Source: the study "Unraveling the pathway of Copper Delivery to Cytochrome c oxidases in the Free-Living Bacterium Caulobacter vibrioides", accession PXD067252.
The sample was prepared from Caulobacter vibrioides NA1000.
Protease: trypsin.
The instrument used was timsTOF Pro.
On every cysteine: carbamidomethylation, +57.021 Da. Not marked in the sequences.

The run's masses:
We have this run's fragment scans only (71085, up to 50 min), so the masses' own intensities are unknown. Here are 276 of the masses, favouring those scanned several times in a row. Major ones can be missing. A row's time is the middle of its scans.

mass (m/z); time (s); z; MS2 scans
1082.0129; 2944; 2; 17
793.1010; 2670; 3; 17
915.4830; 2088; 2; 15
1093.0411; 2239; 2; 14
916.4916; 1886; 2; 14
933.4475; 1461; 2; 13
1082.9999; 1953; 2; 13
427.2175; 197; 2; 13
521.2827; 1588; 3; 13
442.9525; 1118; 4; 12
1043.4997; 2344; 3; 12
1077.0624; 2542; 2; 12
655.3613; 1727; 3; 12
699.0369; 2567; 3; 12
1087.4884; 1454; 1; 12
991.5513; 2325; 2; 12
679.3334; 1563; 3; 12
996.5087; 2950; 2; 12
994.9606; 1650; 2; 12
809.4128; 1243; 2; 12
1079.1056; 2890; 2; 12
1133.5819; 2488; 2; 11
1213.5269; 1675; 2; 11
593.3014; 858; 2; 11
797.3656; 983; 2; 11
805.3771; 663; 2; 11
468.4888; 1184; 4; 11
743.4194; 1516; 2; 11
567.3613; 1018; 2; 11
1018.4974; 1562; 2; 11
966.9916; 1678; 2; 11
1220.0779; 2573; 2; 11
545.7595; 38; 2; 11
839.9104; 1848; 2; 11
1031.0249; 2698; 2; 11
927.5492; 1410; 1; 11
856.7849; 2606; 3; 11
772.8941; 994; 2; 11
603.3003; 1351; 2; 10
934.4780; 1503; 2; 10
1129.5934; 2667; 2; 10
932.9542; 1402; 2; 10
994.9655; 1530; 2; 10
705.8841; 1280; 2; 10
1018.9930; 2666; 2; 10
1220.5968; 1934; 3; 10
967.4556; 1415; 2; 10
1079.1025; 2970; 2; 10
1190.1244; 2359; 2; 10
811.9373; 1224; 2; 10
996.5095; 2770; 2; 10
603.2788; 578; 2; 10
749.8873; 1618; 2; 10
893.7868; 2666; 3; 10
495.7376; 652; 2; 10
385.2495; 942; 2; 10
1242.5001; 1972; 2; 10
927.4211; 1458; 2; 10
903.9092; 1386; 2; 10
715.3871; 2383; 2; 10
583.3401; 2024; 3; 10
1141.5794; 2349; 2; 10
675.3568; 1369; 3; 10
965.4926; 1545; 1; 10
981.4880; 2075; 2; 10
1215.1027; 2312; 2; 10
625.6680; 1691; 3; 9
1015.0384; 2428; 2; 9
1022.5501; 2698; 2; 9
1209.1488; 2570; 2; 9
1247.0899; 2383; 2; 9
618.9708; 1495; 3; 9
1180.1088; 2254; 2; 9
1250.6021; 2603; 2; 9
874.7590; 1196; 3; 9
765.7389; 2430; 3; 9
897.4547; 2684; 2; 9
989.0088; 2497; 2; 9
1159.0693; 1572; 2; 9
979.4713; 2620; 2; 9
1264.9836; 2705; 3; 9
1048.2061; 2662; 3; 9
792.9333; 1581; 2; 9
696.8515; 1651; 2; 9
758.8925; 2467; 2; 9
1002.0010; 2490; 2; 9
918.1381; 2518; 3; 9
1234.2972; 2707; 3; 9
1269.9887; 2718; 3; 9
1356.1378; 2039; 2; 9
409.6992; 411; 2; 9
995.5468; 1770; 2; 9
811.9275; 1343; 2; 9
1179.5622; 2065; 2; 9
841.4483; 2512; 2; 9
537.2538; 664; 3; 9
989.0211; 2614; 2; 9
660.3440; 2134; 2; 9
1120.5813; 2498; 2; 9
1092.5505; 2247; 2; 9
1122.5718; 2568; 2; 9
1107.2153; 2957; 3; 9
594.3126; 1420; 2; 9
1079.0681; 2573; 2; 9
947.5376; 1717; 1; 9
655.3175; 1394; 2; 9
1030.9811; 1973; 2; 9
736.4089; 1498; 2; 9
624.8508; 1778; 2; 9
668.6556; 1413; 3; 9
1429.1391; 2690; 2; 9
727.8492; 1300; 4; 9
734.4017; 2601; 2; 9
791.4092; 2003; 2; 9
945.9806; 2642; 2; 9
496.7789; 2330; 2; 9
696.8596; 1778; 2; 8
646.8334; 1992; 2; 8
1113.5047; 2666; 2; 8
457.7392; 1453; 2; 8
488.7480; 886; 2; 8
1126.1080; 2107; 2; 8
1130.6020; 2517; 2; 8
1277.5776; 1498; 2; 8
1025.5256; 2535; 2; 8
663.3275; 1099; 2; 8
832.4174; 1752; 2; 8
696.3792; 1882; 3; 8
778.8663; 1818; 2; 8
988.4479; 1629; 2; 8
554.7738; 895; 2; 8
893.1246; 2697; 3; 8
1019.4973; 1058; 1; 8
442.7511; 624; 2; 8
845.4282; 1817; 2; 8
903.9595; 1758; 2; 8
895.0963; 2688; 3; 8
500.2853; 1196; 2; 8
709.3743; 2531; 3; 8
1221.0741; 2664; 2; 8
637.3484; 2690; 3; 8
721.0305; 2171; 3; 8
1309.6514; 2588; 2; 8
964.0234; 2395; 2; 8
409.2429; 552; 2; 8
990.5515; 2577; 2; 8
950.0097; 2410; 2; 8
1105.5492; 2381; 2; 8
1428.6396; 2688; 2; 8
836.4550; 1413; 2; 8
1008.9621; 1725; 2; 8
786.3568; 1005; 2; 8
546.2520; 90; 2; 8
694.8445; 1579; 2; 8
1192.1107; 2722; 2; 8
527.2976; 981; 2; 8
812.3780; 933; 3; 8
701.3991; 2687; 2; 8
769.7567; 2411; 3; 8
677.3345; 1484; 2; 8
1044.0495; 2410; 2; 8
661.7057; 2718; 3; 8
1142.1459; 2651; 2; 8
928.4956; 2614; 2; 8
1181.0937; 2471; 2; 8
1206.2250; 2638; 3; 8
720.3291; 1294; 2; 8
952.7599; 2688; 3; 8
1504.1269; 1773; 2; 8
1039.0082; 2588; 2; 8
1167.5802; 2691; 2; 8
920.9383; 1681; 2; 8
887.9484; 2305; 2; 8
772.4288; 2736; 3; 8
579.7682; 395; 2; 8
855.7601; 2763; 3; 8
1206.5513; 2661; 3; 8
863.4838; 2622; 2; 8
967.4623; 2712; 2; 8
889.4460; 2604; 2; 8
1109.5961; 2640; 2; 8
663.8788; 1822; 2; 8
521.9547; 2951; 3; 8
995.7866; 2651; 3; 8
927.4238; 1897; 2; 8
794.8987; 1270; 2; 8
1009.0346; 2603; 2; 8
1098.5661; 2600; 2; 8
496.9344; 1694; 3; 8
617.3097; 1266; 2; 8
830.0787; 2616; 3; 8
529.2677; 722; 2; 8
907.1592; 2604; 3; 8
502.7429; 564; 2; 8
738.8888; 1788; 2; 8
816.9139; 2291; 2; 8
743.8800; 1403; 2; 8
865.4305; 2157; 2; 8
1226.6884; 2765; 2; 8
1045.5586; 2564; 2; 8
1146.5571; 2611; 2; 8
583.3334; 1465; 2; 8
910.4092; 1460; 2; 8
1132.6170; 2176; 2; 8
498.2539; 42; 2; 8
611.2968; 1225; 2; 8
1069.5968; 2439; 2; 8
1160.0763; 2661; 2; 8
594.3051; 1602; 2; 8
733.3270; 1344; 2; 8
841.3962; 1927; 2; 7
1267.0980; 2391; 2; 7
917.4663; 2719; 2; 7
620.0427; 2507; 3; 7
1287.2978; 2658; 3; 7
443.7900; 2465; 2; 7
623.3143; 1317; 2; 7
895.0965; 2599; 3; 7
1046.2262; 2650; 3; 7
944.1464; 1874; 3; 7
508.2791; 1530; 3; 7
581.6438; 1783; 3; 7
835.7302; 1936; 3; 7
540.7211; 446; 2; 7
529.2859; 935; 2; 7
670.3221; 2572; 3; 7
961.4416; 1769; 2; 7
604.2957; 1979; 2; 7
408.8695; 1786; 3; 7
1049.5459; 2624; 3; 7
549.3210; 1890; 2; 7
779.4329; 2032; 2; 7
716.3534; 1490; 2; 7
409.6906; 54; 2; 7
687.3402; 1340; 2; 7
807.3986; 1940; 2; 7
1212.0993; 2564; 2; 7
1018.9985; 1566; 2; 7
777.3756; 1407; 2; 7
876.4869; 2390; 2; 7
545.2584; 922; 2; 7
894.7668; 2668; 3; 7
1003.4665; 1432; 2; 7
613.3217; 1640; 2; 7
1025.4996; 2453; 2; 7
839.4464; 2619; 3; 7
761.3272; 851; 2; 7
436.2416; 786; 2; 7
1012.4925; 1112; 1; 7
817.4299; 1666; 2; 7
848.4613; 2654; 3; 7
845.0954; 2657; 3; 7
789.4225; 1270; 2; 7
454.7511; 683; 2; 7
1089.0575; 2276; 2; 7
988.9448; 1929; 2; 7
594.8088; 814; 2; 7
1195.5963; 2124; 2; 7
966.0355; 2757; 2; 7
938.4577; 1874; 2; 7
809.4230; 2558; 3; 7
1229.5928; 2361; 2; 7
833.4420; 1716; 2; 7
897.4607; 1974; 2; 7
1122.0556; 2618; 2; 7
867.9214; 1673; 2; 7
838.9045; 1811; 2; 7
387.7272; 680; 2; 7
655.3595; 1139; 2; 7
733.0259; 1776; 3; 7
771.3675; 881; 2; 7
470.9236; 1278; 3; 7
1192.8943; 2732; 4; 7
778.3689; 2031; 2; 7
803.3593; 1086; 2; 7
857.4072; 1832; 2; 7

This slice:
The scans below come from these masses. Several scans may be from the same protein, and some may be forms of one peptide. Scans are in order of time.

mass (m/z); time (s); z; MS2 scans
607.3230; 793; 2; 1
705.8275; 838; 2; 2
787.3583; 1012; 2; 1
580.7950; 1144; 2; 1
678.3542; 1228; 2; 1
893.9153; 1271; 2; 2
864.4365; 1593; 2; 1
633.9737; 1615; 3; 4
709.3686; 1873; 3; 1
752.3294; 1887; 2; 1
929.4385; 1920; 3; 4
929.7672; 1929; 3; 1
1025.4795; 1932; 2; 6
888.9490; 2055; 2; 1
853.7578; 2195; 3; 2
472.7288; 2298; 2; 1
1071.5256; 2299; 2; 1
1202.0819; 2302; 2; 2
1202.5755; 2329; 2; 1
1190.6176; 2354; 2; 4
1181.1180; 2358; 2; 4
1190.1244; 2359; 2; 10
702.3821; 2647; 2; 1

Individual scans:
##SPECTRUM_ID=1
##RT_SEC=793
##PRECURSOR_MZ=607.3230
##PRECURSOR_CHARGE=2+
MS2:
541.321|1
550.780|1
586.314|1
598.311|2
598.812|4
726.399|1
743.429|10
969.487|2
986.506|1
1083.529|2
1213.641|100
Suggested sequence: INQDGQLNRR
Conf.: 90%
Also possible: nothing close
From: TonB-dependent outer membrane receptor ChvT (chvT, A0A0H3CCA6)
Fragment assignments: 743.43: y(6), 986.51: y(8), 550.78: y(9)²⁺, 541.32: y(4)-NH3, 726.40: y(6)-NH3, 969.49: y(8)-NH3, 1083.53: y(9)-NH3, 598.31: prec-H2O²⁺, 598.81: prec-NH3²⁺, 1213.64: prec

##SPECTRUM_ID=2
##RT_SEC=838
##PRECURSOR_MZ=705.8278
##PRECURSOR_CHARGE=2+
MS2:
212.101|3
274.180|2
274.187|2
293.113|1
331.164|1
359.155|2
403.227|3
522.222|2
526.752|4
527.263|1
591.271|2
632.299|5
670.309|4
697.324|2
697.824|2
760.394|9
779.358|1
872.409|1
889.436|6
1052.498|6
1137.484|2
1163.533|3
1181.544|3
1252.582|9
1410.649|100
Suggested sequence: ASAEYEKNDEVR
Conf.: 99%
Also possible: nothing close
From: TonB-dependent outer membrane receptor ChvT (chvT, A0A0H3CCA6)
Fragment assignments: 274.19: y(2), 403.23: y(3), 632.30: y(5), 760.39: y(6), 889.44: y(7), 1052.50: y(8), 526.75: y(8)²⁺, 1181.54: y(9), 591.27: y(9)²⁺, 1252.58: y(10), 670.31: y(11)²⁺, 359.16: b(4), 522.22: b(5), 779.36: b(7), 1137.48: b(10), 872.41: y(7)-NH3, 1163.53: y(9)-H2O, 212.10: b(3)-H2O, 697.32: prec-NH3²⁺, 1410.65: prec, 697.82: prec-NH3²⁺ isotope

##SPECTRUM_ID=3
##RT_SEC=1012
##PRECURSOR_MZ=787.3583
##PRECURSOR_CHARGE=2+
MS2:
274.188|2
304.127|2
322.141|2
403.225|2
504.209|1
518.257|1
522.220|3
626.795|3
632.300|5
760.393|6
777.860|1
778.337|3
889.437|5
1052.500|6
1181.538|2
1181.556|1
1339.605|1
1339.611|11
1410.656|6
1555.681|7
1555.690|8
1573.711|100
Against scan 2, the neutral mass is about 163.06 Da heavier. Shared peaks include scan 2's y(2), y(3), y(5), y(6), y(7), y(8) and y(9). Moved by the same mass: scan 2's b(4) to 522.22 (b(5) here).
Suggested sequence: YASAEYEKNDEVR
Conf.: 99%
Also possible: nothing close
From: TonB-dependent outer membrane receptor ChvT (chvT, A0A0H3CCA6)
Fragment assignments: 274.19: y(2), 403.23: y(3), 518.26: y(4), 632.30: y(5), 760.39: y(6), 889.44: y(7), 1052.50: y(8), 1181.54: y(9), 626.80: y(10)²⁺, 1339.61: y(11), 1410.66: y(12), 322.14: b(3), 522.22: b(5), 304.13: b(3)-H2O, 504.21: b(5)-H2O, 1573.71: prec

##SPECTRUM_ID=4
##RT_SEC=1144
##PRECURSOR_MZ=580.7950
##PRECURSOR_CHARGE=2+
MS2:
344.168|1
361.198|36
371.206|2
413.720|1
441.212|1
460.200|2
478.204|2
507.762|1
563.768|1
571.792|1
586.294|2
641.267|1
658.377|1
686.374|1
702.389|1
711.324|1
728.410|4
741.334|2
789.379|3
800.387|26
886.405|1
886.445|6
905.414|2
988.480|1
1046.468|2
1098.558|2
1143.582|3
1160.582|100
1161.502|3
Suggested sequence: VRDSQVDWR
Conf.: 98%
Also possible: nothing close
From: TonB-dependent outer membrane receptor ChvT (chvT, A0A0H3CCA6)
Fragment assignments: 361.20: y(2), 905.41: y(7), 371.21: b(3), 586.29: b(5), 800.39: b(7), 344.17: y(2)-NH3, 441.21: b(4)-NH3, 571.79: prec-H2O²⁺, 1160.58: prec

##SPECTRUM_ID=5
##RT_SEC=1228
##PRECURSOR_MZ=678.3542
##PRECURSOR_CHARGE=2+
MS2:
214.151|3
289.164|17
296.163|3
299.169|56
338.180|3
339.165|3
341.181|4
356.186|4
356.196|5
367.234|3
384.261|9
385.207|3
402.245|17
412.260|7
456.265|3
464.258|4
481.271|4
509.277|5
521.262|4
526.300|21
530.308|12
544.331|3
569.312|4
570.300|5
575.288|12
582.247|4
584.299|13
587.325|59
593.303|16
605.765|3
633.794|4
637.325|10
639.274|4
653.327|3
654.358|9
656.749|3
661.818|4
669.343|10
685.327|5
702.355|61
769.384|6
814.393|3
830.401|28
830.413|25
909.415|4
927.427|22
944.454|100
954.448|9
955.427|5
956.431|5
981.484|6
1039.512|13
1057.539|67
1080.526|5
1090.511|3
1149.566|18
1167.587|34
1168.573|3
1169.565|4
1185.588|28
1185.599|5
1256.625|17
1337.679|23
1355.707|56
Suggested sequence: VAQINQDGQLNR
Conf.: 99%
Also possible: nothing close
From: TonB-dependent outer membrane receptor ChvT (chvT, A0A0H3CCA6)
Fragment assignments: 289.16: y(2), 402.25: y(3), 530.31: y(4), 587.33: y(5), 702.36: y(6), 830.41: y(7), 944.45: y(8), 1057.54: y(9), 1185.60: y(10), 593.30: y(10)²⁺, 1256.63: y(11), 299.17: b(3), 412.26: b(4), 526.30: b(5), 654.36: b(6), 769.38: b(7), 570.30: y(5)-NH3, 685.33: y(6)-NH3, 927.43: y(8)-NH3, 1167.59: y(10)-H2O, 1168.57: y(10)-NH3, 584.30: y(10)-H2O²⁺, 509.28: b(5)-NH3, 637.33: b(6)-NH3, 384.26: a(4), 669.34: prec-H2O²⁺, 1355.71: prec

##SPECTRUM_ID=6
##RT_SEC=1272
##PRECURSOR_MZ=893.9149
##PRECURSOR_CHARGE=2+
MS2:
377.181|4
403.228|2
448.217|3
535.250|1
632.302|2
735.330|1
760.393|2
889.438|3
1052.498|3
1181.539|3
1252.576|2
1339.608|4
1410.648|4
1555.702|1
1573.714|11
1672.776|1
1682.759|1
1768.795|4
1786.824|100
Compared with scan 3, this peptide measures about 213.11 Da heavier. Shared peaks include that scan's y(3), y(5), y(6), y(7), y(8), y(9), y(11) and y(12). Moved by the same mass: that scan's b(3) to 535.25 (b(5) here), b(5) to 735.33 (b(7) here).
Suggested sequence: NVYASAEYEKNDEVR
Conf.: 99%
Also possible: nothing close
From: TonB-dependent outer membrane receptor ChvT (chvT, A0A0H3CCA6)
Fragment assignments: 403.23: y(3), 632.30: y(5), 760.39: y(6), 889.44: y(7), 1052.50: y(8), 1181.54: y(9), 1252.58: y(10), 1339.61: y(11), 1410.65: y(12), 1573.71: y(13), 1672.78: y(14), 377.18: b(3), 448.22: b(4), 535.25: b(5), 735.33: b(7), 1555.70: y(13)-H2O, 1786.82: prec

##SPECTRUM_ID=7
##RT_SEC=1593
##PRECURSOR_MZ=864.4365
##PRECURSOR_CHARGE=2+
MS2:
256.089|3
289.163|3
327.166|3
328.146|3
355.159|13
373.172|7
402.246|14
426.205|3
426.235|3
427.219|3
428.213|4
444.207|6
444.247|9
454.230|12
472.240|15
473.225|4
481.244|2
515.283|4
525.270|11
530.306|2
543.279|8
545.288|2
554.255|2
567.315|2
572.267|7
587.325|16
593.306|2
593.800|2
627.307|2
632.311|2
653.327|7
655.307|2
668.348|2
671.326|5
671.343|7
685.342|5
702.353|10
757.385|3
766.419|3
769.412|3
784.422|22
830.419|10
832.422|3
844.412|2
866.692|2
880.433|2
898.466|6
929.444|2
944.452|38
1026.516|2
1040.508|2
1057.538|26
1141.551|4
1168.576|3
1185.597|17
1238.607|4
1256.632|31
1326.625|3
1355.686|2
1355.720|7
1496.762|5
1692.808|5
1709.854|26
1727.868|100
Relative to scan 5, the neutral mass is about 372.16 Da heavier. Recurring here: that scan's y(5), y(6), y(7), y(8), y(9), y(10), y(10)²⁺ and y(11). Moved by the same mass: that scan's b(3) to 671.34 (b(7) here), b(4) to 784.42 (b(8) here), b(5) to 898.47 (b(9) here), b(6) to 1026.52 (b(10) here), b(7) to 1141.55 (b(11) here).
Suggested sequence: VDGTVAQINQDGQLNR
Conf.: 99%
Also possible: nothing close
From: TonB-dependent outer membrane receptor ChvT (chvT, A0A0H3CCA6)
Fragment assignments: 289.16: y(2), 402.25: y(3), 530.31: y(4), 587.33: y(5), 702.35: y(6), 830.42: y(7), 944.45: y(8), 1057.54: y(9), 1185.60: y(10), 593.31: y(10)²⁺, 1256.63: y(11), 1355.69: y(12), 757.39: y(14)²⁺, 373.17: b(4), 472.24: b(5), 543.28: b(6), 671.34: b(7), 784.42: b(8), 898.47: b(9), 1026.52: b(10), 1141.55: b(11), 1326.63: b(13), 1040.51: y(9)-NH3, 1168.58: y(10)-NH3, 1238.61: y(11)-H2O, 1496.76: y(14)-NH3, 355.16: b(4)-H2O, 454.23: b(5)-H2O, 525.27: b(6)-H2O, 653.33: b(7)-H2O, 766.42: b(8)-H2O, 444.25: a(5), 515.28: a(6), 1727.87: prec

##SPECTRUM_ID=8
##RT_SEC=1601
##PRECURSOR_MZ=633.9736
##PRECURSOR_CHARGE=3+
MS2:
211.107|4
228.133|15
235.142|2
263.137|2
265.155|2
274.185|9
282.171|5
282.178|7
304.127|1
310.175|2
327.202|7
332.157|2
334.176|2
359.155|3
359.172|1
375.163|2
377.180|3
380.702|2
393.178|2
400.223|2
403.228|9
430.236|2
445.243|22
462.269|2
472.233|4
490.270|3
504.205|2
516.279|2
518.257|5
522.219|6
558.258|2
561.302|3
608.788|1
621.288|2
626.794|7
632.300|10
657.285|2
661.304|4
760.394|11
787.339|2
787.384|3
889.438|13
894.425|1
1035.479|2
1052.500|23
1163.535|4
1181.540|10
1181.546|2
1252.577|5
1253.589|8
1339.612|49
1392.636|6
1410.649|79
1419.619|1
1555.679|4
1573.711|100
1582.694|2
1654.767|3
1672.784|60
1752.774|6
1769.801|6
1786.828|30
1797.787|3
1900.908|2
Against scan 6, this peptide measures about 113.08 Da heavier. The peaks in common include that scan's y(7), y(8), y(9), y(10), y(11), y(12), y(13) and y(14). Shifted by that mass: scan 6's b(3) to 490.27 (b(4) here), b(4) to 561.30 (b(5) here).
Suggested sequence: LNVYASAEYEKNDEVR
Conf.: 99%
Also possible: nothing close
From: TonB-dependent outer membrane receptor ChvT (chvT, A0A0H3CCA6)
Fragment assignments: 274.19: y(2), 403.23: y(3), 518.26: y(4), 632.30: y(5), 760.39: y(6), 380.70: y(6)²⁺, 889.44: y(7), 1052.50: y(8), 1181.55: y(9), 1252.58: y(10), 626.79: y(10)²⁺, 1339.61: y(11), 1410.65: y(12), 1573.71: y(13), 1672.78: y(14), 1786.83: y(15), 228.13: b(2), 327.20: b(3), 490.27: b(4), 561.30: b(5), 1035.48: y(8)-NH3, 1163.54: y(9)-H2O, 661.30: y(11)-H2O²⁺, 1392.64: y(12)-H2O, 1654.77: y(14)-H2O, 1769.80: y(15)-NH3, 211.11: b(2)-NH3, 310.18: b(3)-NH3, 462.27: a(4), 235.14: int. VY-CO, 263.14: int. VY, 334.18: int. VYA, 359.16: int. ASAE, 377.18: int. NVY, 393.18: int. YASA

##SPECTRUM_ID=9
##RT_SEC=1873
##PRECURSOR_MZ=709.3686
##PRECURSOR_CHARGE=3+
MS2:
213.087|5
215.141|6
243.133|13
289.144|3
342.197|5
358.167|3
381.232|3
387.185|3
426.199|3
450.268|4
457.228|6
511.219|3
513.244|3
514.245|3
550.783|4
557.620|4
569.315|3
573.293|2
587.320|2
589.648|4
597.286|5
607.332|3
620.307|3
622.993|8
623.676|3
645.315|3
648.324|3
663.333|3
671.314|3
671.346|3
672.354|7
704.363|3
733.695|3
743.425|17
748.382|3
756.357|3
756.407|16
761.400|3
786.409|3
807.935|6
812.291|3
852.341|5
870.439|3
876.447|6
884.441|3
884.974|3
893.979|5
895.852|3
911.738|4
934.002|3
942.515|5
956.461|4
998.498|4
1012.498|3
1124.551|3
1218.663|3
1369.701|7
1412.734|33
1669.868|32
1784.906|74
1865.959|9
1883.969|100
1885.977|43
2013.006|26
Suggested sequence: LEVDGTVAQINQDGQLNRR
Conf.: 99%
Also possible: nothing close
From: TonB-dependent outer membrane receptor ChvT (chvT, A0A0H3CCA6)
Fragment assignments: 743.43: y(6), 550.78: y(9)²⁺, 607.33: y(10)²⁺, 671.35: y(11)²⁺, 1412.73: y(12), 756.41: y(13)²⁺, 1669.87: y(15), 1784.91: y(16), 1883.97: y(17), 2013.01: y(18), 243.13: b(2), 342.20: b(3), 457.23: b(4), 514.25: b(5), 884.44: y(16)-NH3²⁺, 1865.96: y(17)-H2O, 998.50: y(18)-NH3²⁺, 597.29: b(6)-H2O, 215.14: a(2)

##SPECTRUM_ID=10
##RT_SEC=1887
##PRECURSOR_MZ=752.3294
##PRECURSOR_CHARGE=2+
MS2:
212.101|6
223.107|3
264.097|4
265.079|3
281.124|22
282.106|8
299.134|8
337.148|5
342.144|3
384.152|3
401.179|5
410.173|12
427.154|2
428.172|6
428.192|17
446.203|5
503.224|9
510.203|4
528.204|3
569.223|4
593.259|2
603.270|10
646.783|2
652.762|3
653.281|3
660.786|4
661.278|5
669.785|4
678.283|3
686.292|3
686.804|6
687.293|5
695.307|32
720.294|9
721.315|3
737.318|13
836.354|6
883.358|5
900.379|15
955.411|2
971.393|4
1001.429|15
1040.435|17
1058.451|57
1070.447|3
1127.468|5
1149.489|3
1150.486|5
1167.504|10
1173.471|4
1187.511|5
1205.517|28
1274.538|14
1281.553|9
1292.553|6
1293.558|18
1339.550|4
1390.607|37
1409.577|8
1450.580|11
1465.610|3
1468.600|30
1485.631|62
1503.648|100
Suggested sequence: NPSFGTYRDENGF
Conf.: 99%
Also possible: nothing close
From: TonB-dependent outer membrane receptor ChvT (chvT, A0A0H3CCA6)
Fragment assignments: 223.11: y(2), 337.15: y(3), 737.32: y(6), 900.38: y(7), 1001.43: y(8), 1058.45: y(9), 1205.52: y(10), 603.27: y(10)²⁺, 1292.55: y(11), 646.78: y(11)²⁺, 695.31: y(12)²⁺, 212.10: b(2), 299.13: b(3), 446.20: b(4), 503.22: b(5), 1167.50: b(10), 1281.55: b(11), 669.79: b(12)²⁺, 720.29: y(6)-NH3, 883.36: y(7)-NH3, 1040.44: y(9)-H2O, 1187.51: y(10)-H2O, 1274.54: y(11)-H2O, 686.29: y(12)-H2O²⁺, 281.12: b(3)-H2O, 282.11: b(3)-NH3, 428.19: b(4)-H2O, 1149.49: b(10)-H2O, 1150.49: b(10)-NH3, 660.79: b(12)-H2O²⁺, 661.28: b(12)-NH3²⁺, 1503.65: prec, 401.18: int. RDE

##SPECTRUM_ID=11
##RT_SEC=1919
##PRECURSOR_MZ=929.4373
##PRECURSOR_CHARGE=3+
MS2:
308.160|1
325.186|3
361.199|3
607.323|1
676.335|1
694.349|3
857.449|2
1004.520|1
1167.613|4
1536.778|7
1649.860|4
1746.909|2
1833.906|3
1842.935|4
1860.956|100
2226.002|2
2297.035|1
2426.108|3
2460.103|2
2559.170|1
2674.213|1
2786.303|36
Compared with scan 8, this peptide measures about 886.39 Da heavier. Moved by the same mass: that scan's y(11) to 2226.00 (y(18) here), y(12) to 2297.04 (y(19) here), y(13) to 2460.10 (y(20) here), y(14) to 2559.17 (y(21) here).
Suggested sequence: LNVYASAEYEKNDEVRDSQVDWR
Conf.: 60%
Also possible: nothing close
From: TonB-dependent outer membrane receptor ChvT (chvT, A0A0H3CCA6), if the peptide is right
Fragment assignments: 361.20: y(2), 2226.00: y(18), 2297.04: y(19), 2460.10: y(20), 2559.17: y(21), 2426.11: b(21), 2786.30: prec

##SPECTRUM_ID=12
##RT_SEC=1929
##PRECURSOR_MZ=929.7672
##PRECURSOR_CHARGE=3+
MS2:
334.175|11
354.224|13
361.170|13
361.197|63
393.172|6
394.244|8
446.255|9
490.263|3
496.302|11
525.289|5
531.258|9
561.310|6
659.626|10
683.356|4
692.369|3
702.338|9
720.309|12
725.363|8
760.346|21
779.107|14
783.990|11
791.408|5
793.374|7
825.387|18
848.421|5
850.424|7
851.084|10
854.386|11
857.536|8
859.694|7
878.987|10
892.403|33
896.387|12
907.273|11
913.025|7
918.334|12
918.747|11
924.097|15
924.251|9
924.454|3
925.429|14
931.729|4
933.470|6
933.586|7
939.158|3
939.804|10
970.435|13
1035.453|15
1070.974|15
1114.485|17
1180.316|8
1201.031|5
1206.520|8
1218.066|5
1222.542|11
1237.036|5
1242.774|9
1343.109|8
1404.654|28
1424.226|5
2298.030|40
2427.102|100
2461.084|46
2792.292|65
Against scan 8, this peptide measures about 887.38 Da heavier. Shared peaks include scan 8's b(4) and b(5). Moved by the same mass: scan 8's y(12) to 2298.03 (y(19) here), y(13) to 2461.08 (y(20) here).
Suggested sequence: LNVYASAEYEKN[Deamidated]DEVRDSQVDWR
Conf.: 85%
Also possible: nothing close
From: TonB-dependent outer membrane receptor ChvT (chvT, A0A0H3CCA6)
Fragment assignments: 361.20: y(2), 531.26: y(8)²⁺, 1404.65: y(11), 760.35: y(12)²⁺, 970.44: y(15)²⁺, 2298.03: y(19), 2461.08: y(20), 490.26: b(4), 561.31: b(5), 848.42: b(8), 2427.10: b(21), 1222.54: y(20)-NH3²⁺, 702.34: b(7)-NH3, 924.10: prec-NH3³⁺, 334.18: int. VYA

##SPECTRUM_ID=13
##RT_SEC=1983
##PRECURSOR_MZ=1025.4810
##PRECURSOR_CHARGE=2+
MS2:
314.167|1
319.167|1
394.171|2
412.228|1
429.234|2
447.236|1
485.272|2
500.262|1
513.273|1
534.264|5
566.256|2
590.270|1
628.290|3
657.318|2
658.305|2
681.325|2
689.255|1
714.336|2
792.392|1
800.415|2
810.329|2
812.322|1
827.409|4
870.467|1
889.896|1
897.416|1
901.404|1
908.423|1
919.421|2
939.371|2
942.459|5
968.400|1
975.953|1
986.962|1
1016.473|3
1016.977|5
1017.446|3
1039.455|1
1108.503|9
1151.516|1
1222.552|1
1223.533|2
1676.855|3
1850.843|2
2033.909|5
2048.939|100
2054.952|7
Suggested sequence: VTNIGGDGLN[Deamidated]PNTDFSQGSR
Conf.: 70%
Also possible: VTN[Deamidated]IGGDGLNPNTDFSQGSR (25%)
Too few site-determining ions to place the modification firmly.
From: TonB-dependent outer membrane receptor ChvT (chvT, A0A0H3CCA6)
Fragment assignments, assuming the first: 319.17: y(3), 447.24: y(4), 534.26: y(5), 681.33: y(6), 897.42: y(8), 1108.50: y(10), 1223.53: y(11), 975.95: y(19)²⁺, 485.27: b(5), 657.32: b(7), 714.34: b(8), 942.46: b(10), 1016.47: prec-H2O²⁺, 1016.98: prec-NH3²⁺

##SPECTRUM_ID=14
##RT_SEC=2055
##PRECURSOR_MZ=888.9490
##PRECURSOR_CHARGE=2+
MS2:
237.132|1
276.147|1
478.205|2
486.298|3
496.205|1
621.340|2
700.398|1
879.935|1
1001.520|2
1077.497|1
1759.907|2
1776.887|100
Suggested sequence: HVGSN[Ammonia-loss]GAGLSVDVDTIPR
Conf.: 40%
Also possible: nothing close
From: TonB-dependent outer membrane receptor ChvT (chvT, A0A0H3CCA6), if the peptide is right
Fragment assignments: 486.30: y(4), 700.40: y(6), 1001.52: y(9), 237.13: b(2), 478.21: b(5), 1077.50: b(12), 276.15: b(3)-H2O, 879.94: prec-H2O²⁺, 1776.89: prec

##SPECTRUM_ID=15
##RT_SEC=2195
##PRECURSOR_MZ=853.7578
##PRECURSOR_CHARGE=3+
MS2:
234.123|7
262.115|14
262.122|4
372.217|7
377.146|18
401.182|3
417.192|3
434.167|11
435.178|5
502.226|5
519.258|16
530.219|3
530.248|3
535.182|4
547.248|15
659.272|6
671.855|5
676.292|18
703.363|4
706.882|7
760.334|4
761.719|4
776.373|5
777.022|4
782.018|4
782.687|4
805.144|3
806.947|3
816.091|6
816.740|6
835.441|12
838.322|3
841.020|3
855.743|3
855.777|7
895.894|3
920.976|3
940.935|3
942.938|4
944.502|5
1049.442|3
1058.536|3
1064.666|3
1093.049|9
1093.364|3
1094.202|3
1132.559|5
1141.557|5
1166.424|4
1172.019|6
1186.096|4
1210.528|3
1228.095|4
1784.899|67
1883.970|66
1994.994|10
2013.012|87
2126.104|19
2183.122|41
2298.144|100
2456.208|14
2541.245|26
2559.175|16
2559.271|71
Relative to scan 9, this peptide measures about 433.17 Da heavier. Recurring here: scan 9's y(16), y(17) and y(18). Moved by the same mass: that scan's b(2) to 676.29 (b(6) here).
Suggested sequence: NFDGLEVDGTVAQINQDGQLNRR
Conf.: 90%
Also possible: nothing close
From: TonB-dependent outer membrane receptor ChvT (chvT, A0A0H3CCA6)
Fragment assignments: 372.22: y(6)²⁺, 835.44: y(15)²⁺, 1784.90: y(16), 1883.97: y(17), 2013.01: y(18), 2126.10: y(19), 2183.12: y(20), 2298.14: y(21), 262.12: b(2), 377.15: b(3), 434.17: b(4), 547.25: b(5), 676.29: b(6), 1994.99: y(18)-H2O, 659.27: b(6)-NH3, 234.12: a(2), 519.26: a(5), 2559.27: prec

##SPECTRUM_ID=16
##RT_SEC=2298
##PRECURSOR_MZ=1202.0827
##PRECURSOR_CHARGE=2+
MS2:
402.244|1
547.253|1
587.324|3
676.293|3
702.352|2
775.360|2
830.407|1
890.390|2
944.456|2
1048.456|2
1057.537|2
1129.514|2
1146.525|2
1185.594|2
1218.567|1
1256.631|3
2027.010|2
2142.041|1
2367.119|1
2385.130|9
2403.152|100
Compared with scan 15, this peptide measures about 156.10 Da lighter. Shared peaks include scan 15's b(5) and b(6). Moved by the same mass: scan 15's y(20) to 2027.01 (y(19) here), y(21) to 2142.04 (y(20) here).
Suggested sequence: NFDGLEVDGTVAQINQDGQLNR
Conf.: 99%
Also possible: nothing close
From: TonB-dependent outer membrane receptor ChvT (chvT, A0A0H3CCA6)
Fragment assignments: 402.24: y(3), 587.32: y(5), 702.35: y(6), 830.41: y(7), 944.46: y(8), 1057.54: y(9), 1185.59: y(10), 1256.63: y(11), 2027.01: y(19), 2142.04: y(20), 547.25: b(5), 676.29: b(6), 775.36: b(7), 890.39: b(8), 1048.46: b(10), 1218.57: b(12), 1129.51: b(11)-H2O, 2403.15: prec

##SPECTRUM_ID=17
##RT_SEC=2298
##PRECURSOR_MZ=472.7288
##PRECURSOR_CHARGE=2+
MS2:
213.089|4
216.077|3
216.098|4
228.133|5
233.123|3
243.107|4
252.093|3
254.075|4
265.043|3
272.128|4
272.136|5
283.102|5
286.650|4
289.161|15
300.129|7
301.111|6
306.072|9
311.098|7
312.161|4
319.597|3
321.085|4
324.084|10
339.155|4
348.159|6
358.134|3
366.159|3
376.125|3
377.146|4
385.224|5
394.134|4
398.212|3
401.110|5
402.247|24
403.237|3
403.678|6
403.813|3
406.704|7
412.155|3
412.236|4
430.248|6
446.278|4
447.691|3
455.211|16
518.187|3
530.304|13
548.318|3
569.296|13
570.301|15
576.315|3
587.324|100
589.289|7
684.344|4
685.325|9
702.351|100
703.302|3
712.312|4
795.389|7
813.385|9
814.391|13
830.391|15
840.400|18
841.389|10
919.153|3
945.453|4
Relative to scan 5, the neutral mass is about 411.25 Da lighter. Shared peaks include that scan's y(2), y(3), y(4), y(5) and y(6). Shifted by that mass: scan 5's b(6) to 243.11 (b(2) here), b(7) to 358.13 (b(3) here).
Suggested sequence: NQDGQLNR
Conf.: 99%
Also possible: nothing close
From: TonB-dependent outer membrane receptor ChvT (chvT, A0A0H3CCA6)
Fragment assignments: 289.16: y(2), 402.25: y(3), 530.30: y(4), 587.32: y(5), 702.35: y(6), 243.11: b(2), 358.13: b(3), 272.14: y(2)-NH3, 570.30: y(5)-NH3, 684.34: y(6)-H2O, 685.33: y(6)-NH3, 813.39: y(7)-NH3, 406.70: y(7)-H2O²⁺, 228.13: int. LN, 301.11: int. QDG

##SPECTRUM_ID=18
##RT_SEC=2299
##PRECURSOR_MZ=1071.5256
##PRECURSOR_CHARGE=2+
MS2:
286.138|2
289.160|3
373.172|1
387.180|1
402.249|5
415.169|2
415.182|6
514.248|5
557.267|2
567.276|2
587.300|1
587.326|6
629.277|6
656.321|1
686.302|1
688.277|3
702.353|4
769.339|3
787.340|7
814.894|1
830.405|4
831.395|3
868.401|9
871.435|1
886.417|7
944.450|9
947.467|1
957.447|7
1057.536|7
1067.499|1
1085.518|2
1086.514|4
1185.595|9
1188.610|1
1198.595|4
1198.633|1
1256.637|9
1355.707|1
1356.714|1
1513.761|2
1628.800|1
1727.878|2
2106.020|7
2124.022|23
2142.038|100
Compared with scan 16, the neutral mass is about 261.11 Da lighter. Recurring here: scan 16's y(3), y(5), y(6), y(7), y(8), y(9), y(10) and y(11). Moved by the same mass: scan 16's b(5) to 286.14 (b(3) here), b(6) to 415.18 (b(4) here), b(7) to 514.25 (b(5) here), b(8) to 629.28 (b(6) here), b(10) to 787.34 (b(8) here).
Suggested sequence: DGLEVDGTVAQINQDGQLNR
Conf.: 99%
Also possible: nothing close
From: TonB-dependent outer membrane receptor ChvT (chvT, A0A0H3CCA6)
Fragment assignments: 289.16: y(2), 402.25: y(3), 587.33: y(5), 702.35: y(6), 830.41: y(7), 944.45: y(8), 1057.54: y(9), 1185.60: y(10), 1256.64: y(11), 1355.71: y(12), 1513.76: y(14), 1628.80: y(15), 814.89: y(15)²⁺, 1727.88: y(16), 286.14: b(3), 415.18: b(4), 514.25: b(5), 629.28: b(6), 686.30: b(7), 787.34: b(8), 886.42: b(9), 957.45: b(10), 1085.52: b(11), 1198.60: b(12), 769.34: b(8)-H2O, 868.40: b(9)-H2O, 1067.50: b(11)-H2O, 2142.04: prec, 373.17: int. VDGT, 1356.71: y(12) isotope

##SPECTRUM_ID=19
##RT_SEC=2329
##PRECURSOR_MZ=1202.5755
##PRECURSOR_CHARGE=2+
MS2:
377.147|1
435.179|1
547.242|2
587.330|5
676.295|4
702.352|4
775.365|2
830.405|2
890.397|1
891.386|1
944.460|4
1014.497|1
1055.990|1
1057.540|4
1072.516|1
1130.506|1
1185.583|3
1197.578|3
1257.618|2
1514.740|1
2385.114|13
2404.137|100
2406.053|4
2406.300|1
Relative to scan 16, this peptide measures about 0.99 Da heavier. Recurring here: that scan's b(6), b(7), b(8), y(5), y(6), y(7), y(8) and y(9). Shifted by that mass: scan 16's y(11) to 1257.62.
Suggested sequence: NFDGLEVDGTVAQ[Deamidated]INQDGQLNR
Conf.: 80%
Also possible: NFDGLEVDGTVAQINQDGQLNR selected as M+1 (5%)
Either deamidation, or the instrument picked a heavier isotope.
From: TonB-dependent outer membrane receptor ChvT (chvT, A0A0H3CCA6)
Fragment assignments, assuming the first: 587.33: y(5), 702.35: y(6), 830.41: y(7), 944.46: y(8), 1057.54: y(9), 1257.62: y(11), 1514.74: y(14), 1014.50: y(19)²⁺, 377.15: b(3), 547.24: b(5), 676.30: b(6), 775.37: b(7), 890.40: b(8), 1130.51: b(11)-NH3, 2404.14: prec

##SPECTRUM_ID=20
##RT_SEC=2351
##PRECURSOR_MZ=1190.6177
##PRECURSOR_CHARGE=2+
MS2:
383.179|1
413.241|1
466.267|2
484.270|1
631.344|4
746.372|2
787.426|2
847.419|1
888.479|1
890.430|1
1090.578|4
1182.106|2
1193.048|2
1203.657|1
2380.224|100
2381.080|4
Suggested sequence: TPITAFN[Deamidated]TTTGAITTTPTISDVR
Conf.: 90%
Also possible: nothing close
From: TonB-dependent outer membrane receptor ChvT (chvT, A0A0H3CCA6)
Fragment assignments: 787.43: y(7), 888.48: y(8), 1090.58: y(10), 1203.66: y(11), 413.24: b(4), 631.34: b(6), 746.37: b(7), 847.42: b(8), 466.27: b(5)-H2O, 1182.11: prec-NH3²⁺, 2380.22: prec

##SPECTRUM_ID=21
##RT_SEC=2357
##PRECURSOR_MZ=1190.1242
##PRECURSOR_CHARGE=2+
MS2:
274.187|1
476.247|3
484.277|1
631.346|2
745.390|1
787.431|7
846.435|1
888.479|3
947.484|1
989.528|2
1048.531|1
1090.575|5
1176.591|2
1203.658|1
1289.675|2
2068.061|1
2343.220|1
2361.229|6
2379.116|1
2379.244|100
Relative to scan 20, the neutral mass is about 0.99 Da lighter. The peaks in common include scan 20's b(6), y(7), y(8), y(10) and y(11). Shifted by that mass: that scan's b(7) to 745.39, b(8) to 846.44.
Suggested sequence: TPITAFNTTTGAITTTPTISDVR
Conf.: 99%
Also possible: nothing close
From: TonB-dependent outer membrane receptor ChvT (chvT, A0A0H3CCA6)
Fragment assignments: 274.19: y(2), 476.25: y(4), 787.43: y(7), 888.48: y(8), 989.53: y(9), 1090.58: y(10), 1203.66: y(11), 2068.06: y(20), 484.28: b(5), 631.35: b(6), 745.39: b(7), 846.44: b(8), 947.48: b(9), 1048.53: b(10), 1176.59: b(12), 1289.68: b(13), 2379.24: prec

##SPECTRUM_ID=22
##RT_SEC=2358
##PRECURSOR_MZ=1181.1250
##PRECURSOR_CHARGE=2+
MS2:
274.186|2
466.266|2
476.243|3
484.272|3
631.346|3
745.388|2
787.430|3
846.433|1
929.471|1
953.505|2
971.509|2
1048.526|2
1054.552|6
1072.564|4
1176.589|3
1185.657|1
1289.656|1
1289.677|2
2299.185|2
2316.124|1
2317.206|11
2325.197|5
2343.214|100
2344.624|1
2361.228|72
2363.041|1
Suggested sequence: TPITAFNTTTGAITT[Dehydrated]TPTISDVR
Conf.: 45%
Also possible: TPITAFNTTTGAITTT[Dehydrated]PTISDVR (45%)
Too few site-determining ions to place the modification firmly.
From: TonB-dependent outer membrane receptor ChvT (chvT, A0A0H3CCA6)
Fragment assignments, assuming the first: 274.19: y(2), 476.24: y(4), 787.43: y(7), 971.51: y(9), 1072.56: y(10), 1185.66: y(11), 484.27: b(5), 631.35: b(6), 745.39: b(7), 846.43: b(8), 1048.53: b(10), 1176.59: b(12), 1289.68: b(13), 953.51: y(9)-H2O, 1054.55: y(10)-H2O, 466.27: b(5)-H2O, 929.47: b(9)-H2O, 2361.23: prec

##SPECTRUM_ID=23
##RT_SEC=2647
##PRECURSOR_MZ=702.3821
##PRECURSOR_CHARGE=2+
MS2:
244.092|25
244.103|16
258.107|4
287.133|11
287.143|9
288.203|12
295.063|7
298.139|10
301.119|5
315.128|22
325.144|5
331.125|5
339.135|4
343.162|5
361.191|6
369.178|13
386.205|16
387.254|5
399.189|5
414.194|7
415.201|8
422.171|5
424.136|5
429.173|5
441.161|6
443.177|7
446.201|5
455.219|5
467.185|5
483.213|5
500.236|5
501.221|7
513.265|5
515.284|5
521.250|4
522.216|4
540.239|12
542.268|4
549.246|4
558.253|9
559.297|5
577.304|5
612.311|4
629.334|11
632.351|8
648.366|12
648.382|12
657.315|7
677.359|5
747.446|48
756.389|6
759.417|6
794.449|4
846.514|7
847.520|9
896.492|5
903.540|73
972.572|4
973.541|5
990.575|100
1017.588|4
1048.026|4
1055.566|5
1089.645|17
Suggested sequence: GADAVSGVVNFVLR
Conf.: 99%
Also possible: nothing close
From: TonB-dependent outer membrane receptor ChvT (chvT, A0A0H3CCA6)
Fragment assignments: 288.20: y(2), 648.38: y(5), 747.45: y(6), 846.51: y(7), 903.54: y(8), 990.58: y(9), 1089.65: y(10), 244.09: b(3), 315.13: b(4), 414.19: b(5), 501.22: b(6), 558.25: b(7), 657.32: b(8), 756.39: b(9), 972.57: y(9)-H2O, 973.54: y(9)-NH3, 483.21: b(6)-H2O, 540.24: b(7)-H2O, 287.13: a(4), 386.21: a(5), 258.11: int. ADA

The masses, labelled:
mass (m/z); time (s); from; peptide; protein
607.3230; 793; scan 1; INQDGQLNRR; chvT
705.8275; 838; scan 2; ASAEYEKNDEVR; chvT
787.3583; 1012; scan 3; YASAEYEKNDEVR; chvT
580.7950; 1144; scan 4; VRDSQVDWR; chvT
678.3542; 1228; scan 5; VAQINQDGQLNR; chvT
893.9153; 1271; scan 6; NVYASAEYEKNDEVR; chvT
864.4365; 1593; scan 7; VDGTVAQINQDGQLNR; chvT
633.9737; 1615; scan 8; LNVYASAEYEKNDEVR; chvT
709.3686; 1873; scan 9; LEVDGTVAQINQDGQLNRR; chvT
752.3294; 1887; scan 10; NPSFGTYRDENGF; chvT
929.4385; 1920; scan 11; LNVYASAEYEKNDEVRDSQVDWR (uncertain); chvT, if the peptide is right
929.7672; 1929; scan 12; LNVYASAEYEKN[Deamidated]DEVRDSQVDWR; chvT
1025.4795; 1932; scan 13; VTNIGGDGLN[Deamidated]PNTDFSQGSR (site uncertain); chvT
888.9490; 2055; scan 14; HVGSN[Ammonia-loss]GAGLSVDVDTIPR (only a guess); chvT, if the peptide is right
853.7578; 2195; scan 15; NFDGLEVDGTVAQINQDGQLNRR; chvT
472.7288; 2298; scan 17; NQDGQLNR; chvT
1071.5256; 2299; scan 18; DGLEVDGTVAQINQDGQLNR; chvT
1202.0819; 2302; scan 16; NFDGLEVDGTVAQINQDGQLNR; chvT
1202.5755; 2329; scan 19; NFDGLEVDGTVAQ[Deamidated]INQDGQLNR (uncertain); chvT
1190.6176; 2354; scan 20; TPITAFN[Deamidated]TTTGAITTTPTISDVR; chvT
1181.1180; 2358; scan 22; TPITAFNTTTGAITT[Dehydrated]TPTISDVR (site uncertain); chvT
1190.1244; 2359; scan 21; TPITAFNTTTGAITTTPTISDVR; chvT
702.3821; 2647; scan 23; GADAVSGVVNFVLR; chvT

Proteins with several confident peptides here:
- Scans 1, 2, 3, 4, 5, 6, 7, 8, 9, 10, 12, 13, 15, 16, 17, 18, 19, 20, 21, 22 and 23: 18 peptides of TonB-dependent outer membrane receptor ChvT (chvT, A0A0H3CCA6). These scans cover residues 164-177, 179-201, 215-237, 330-342, 345-364 and 451-473 of its 1093 residues. Scans 11 and 14 may belong here too.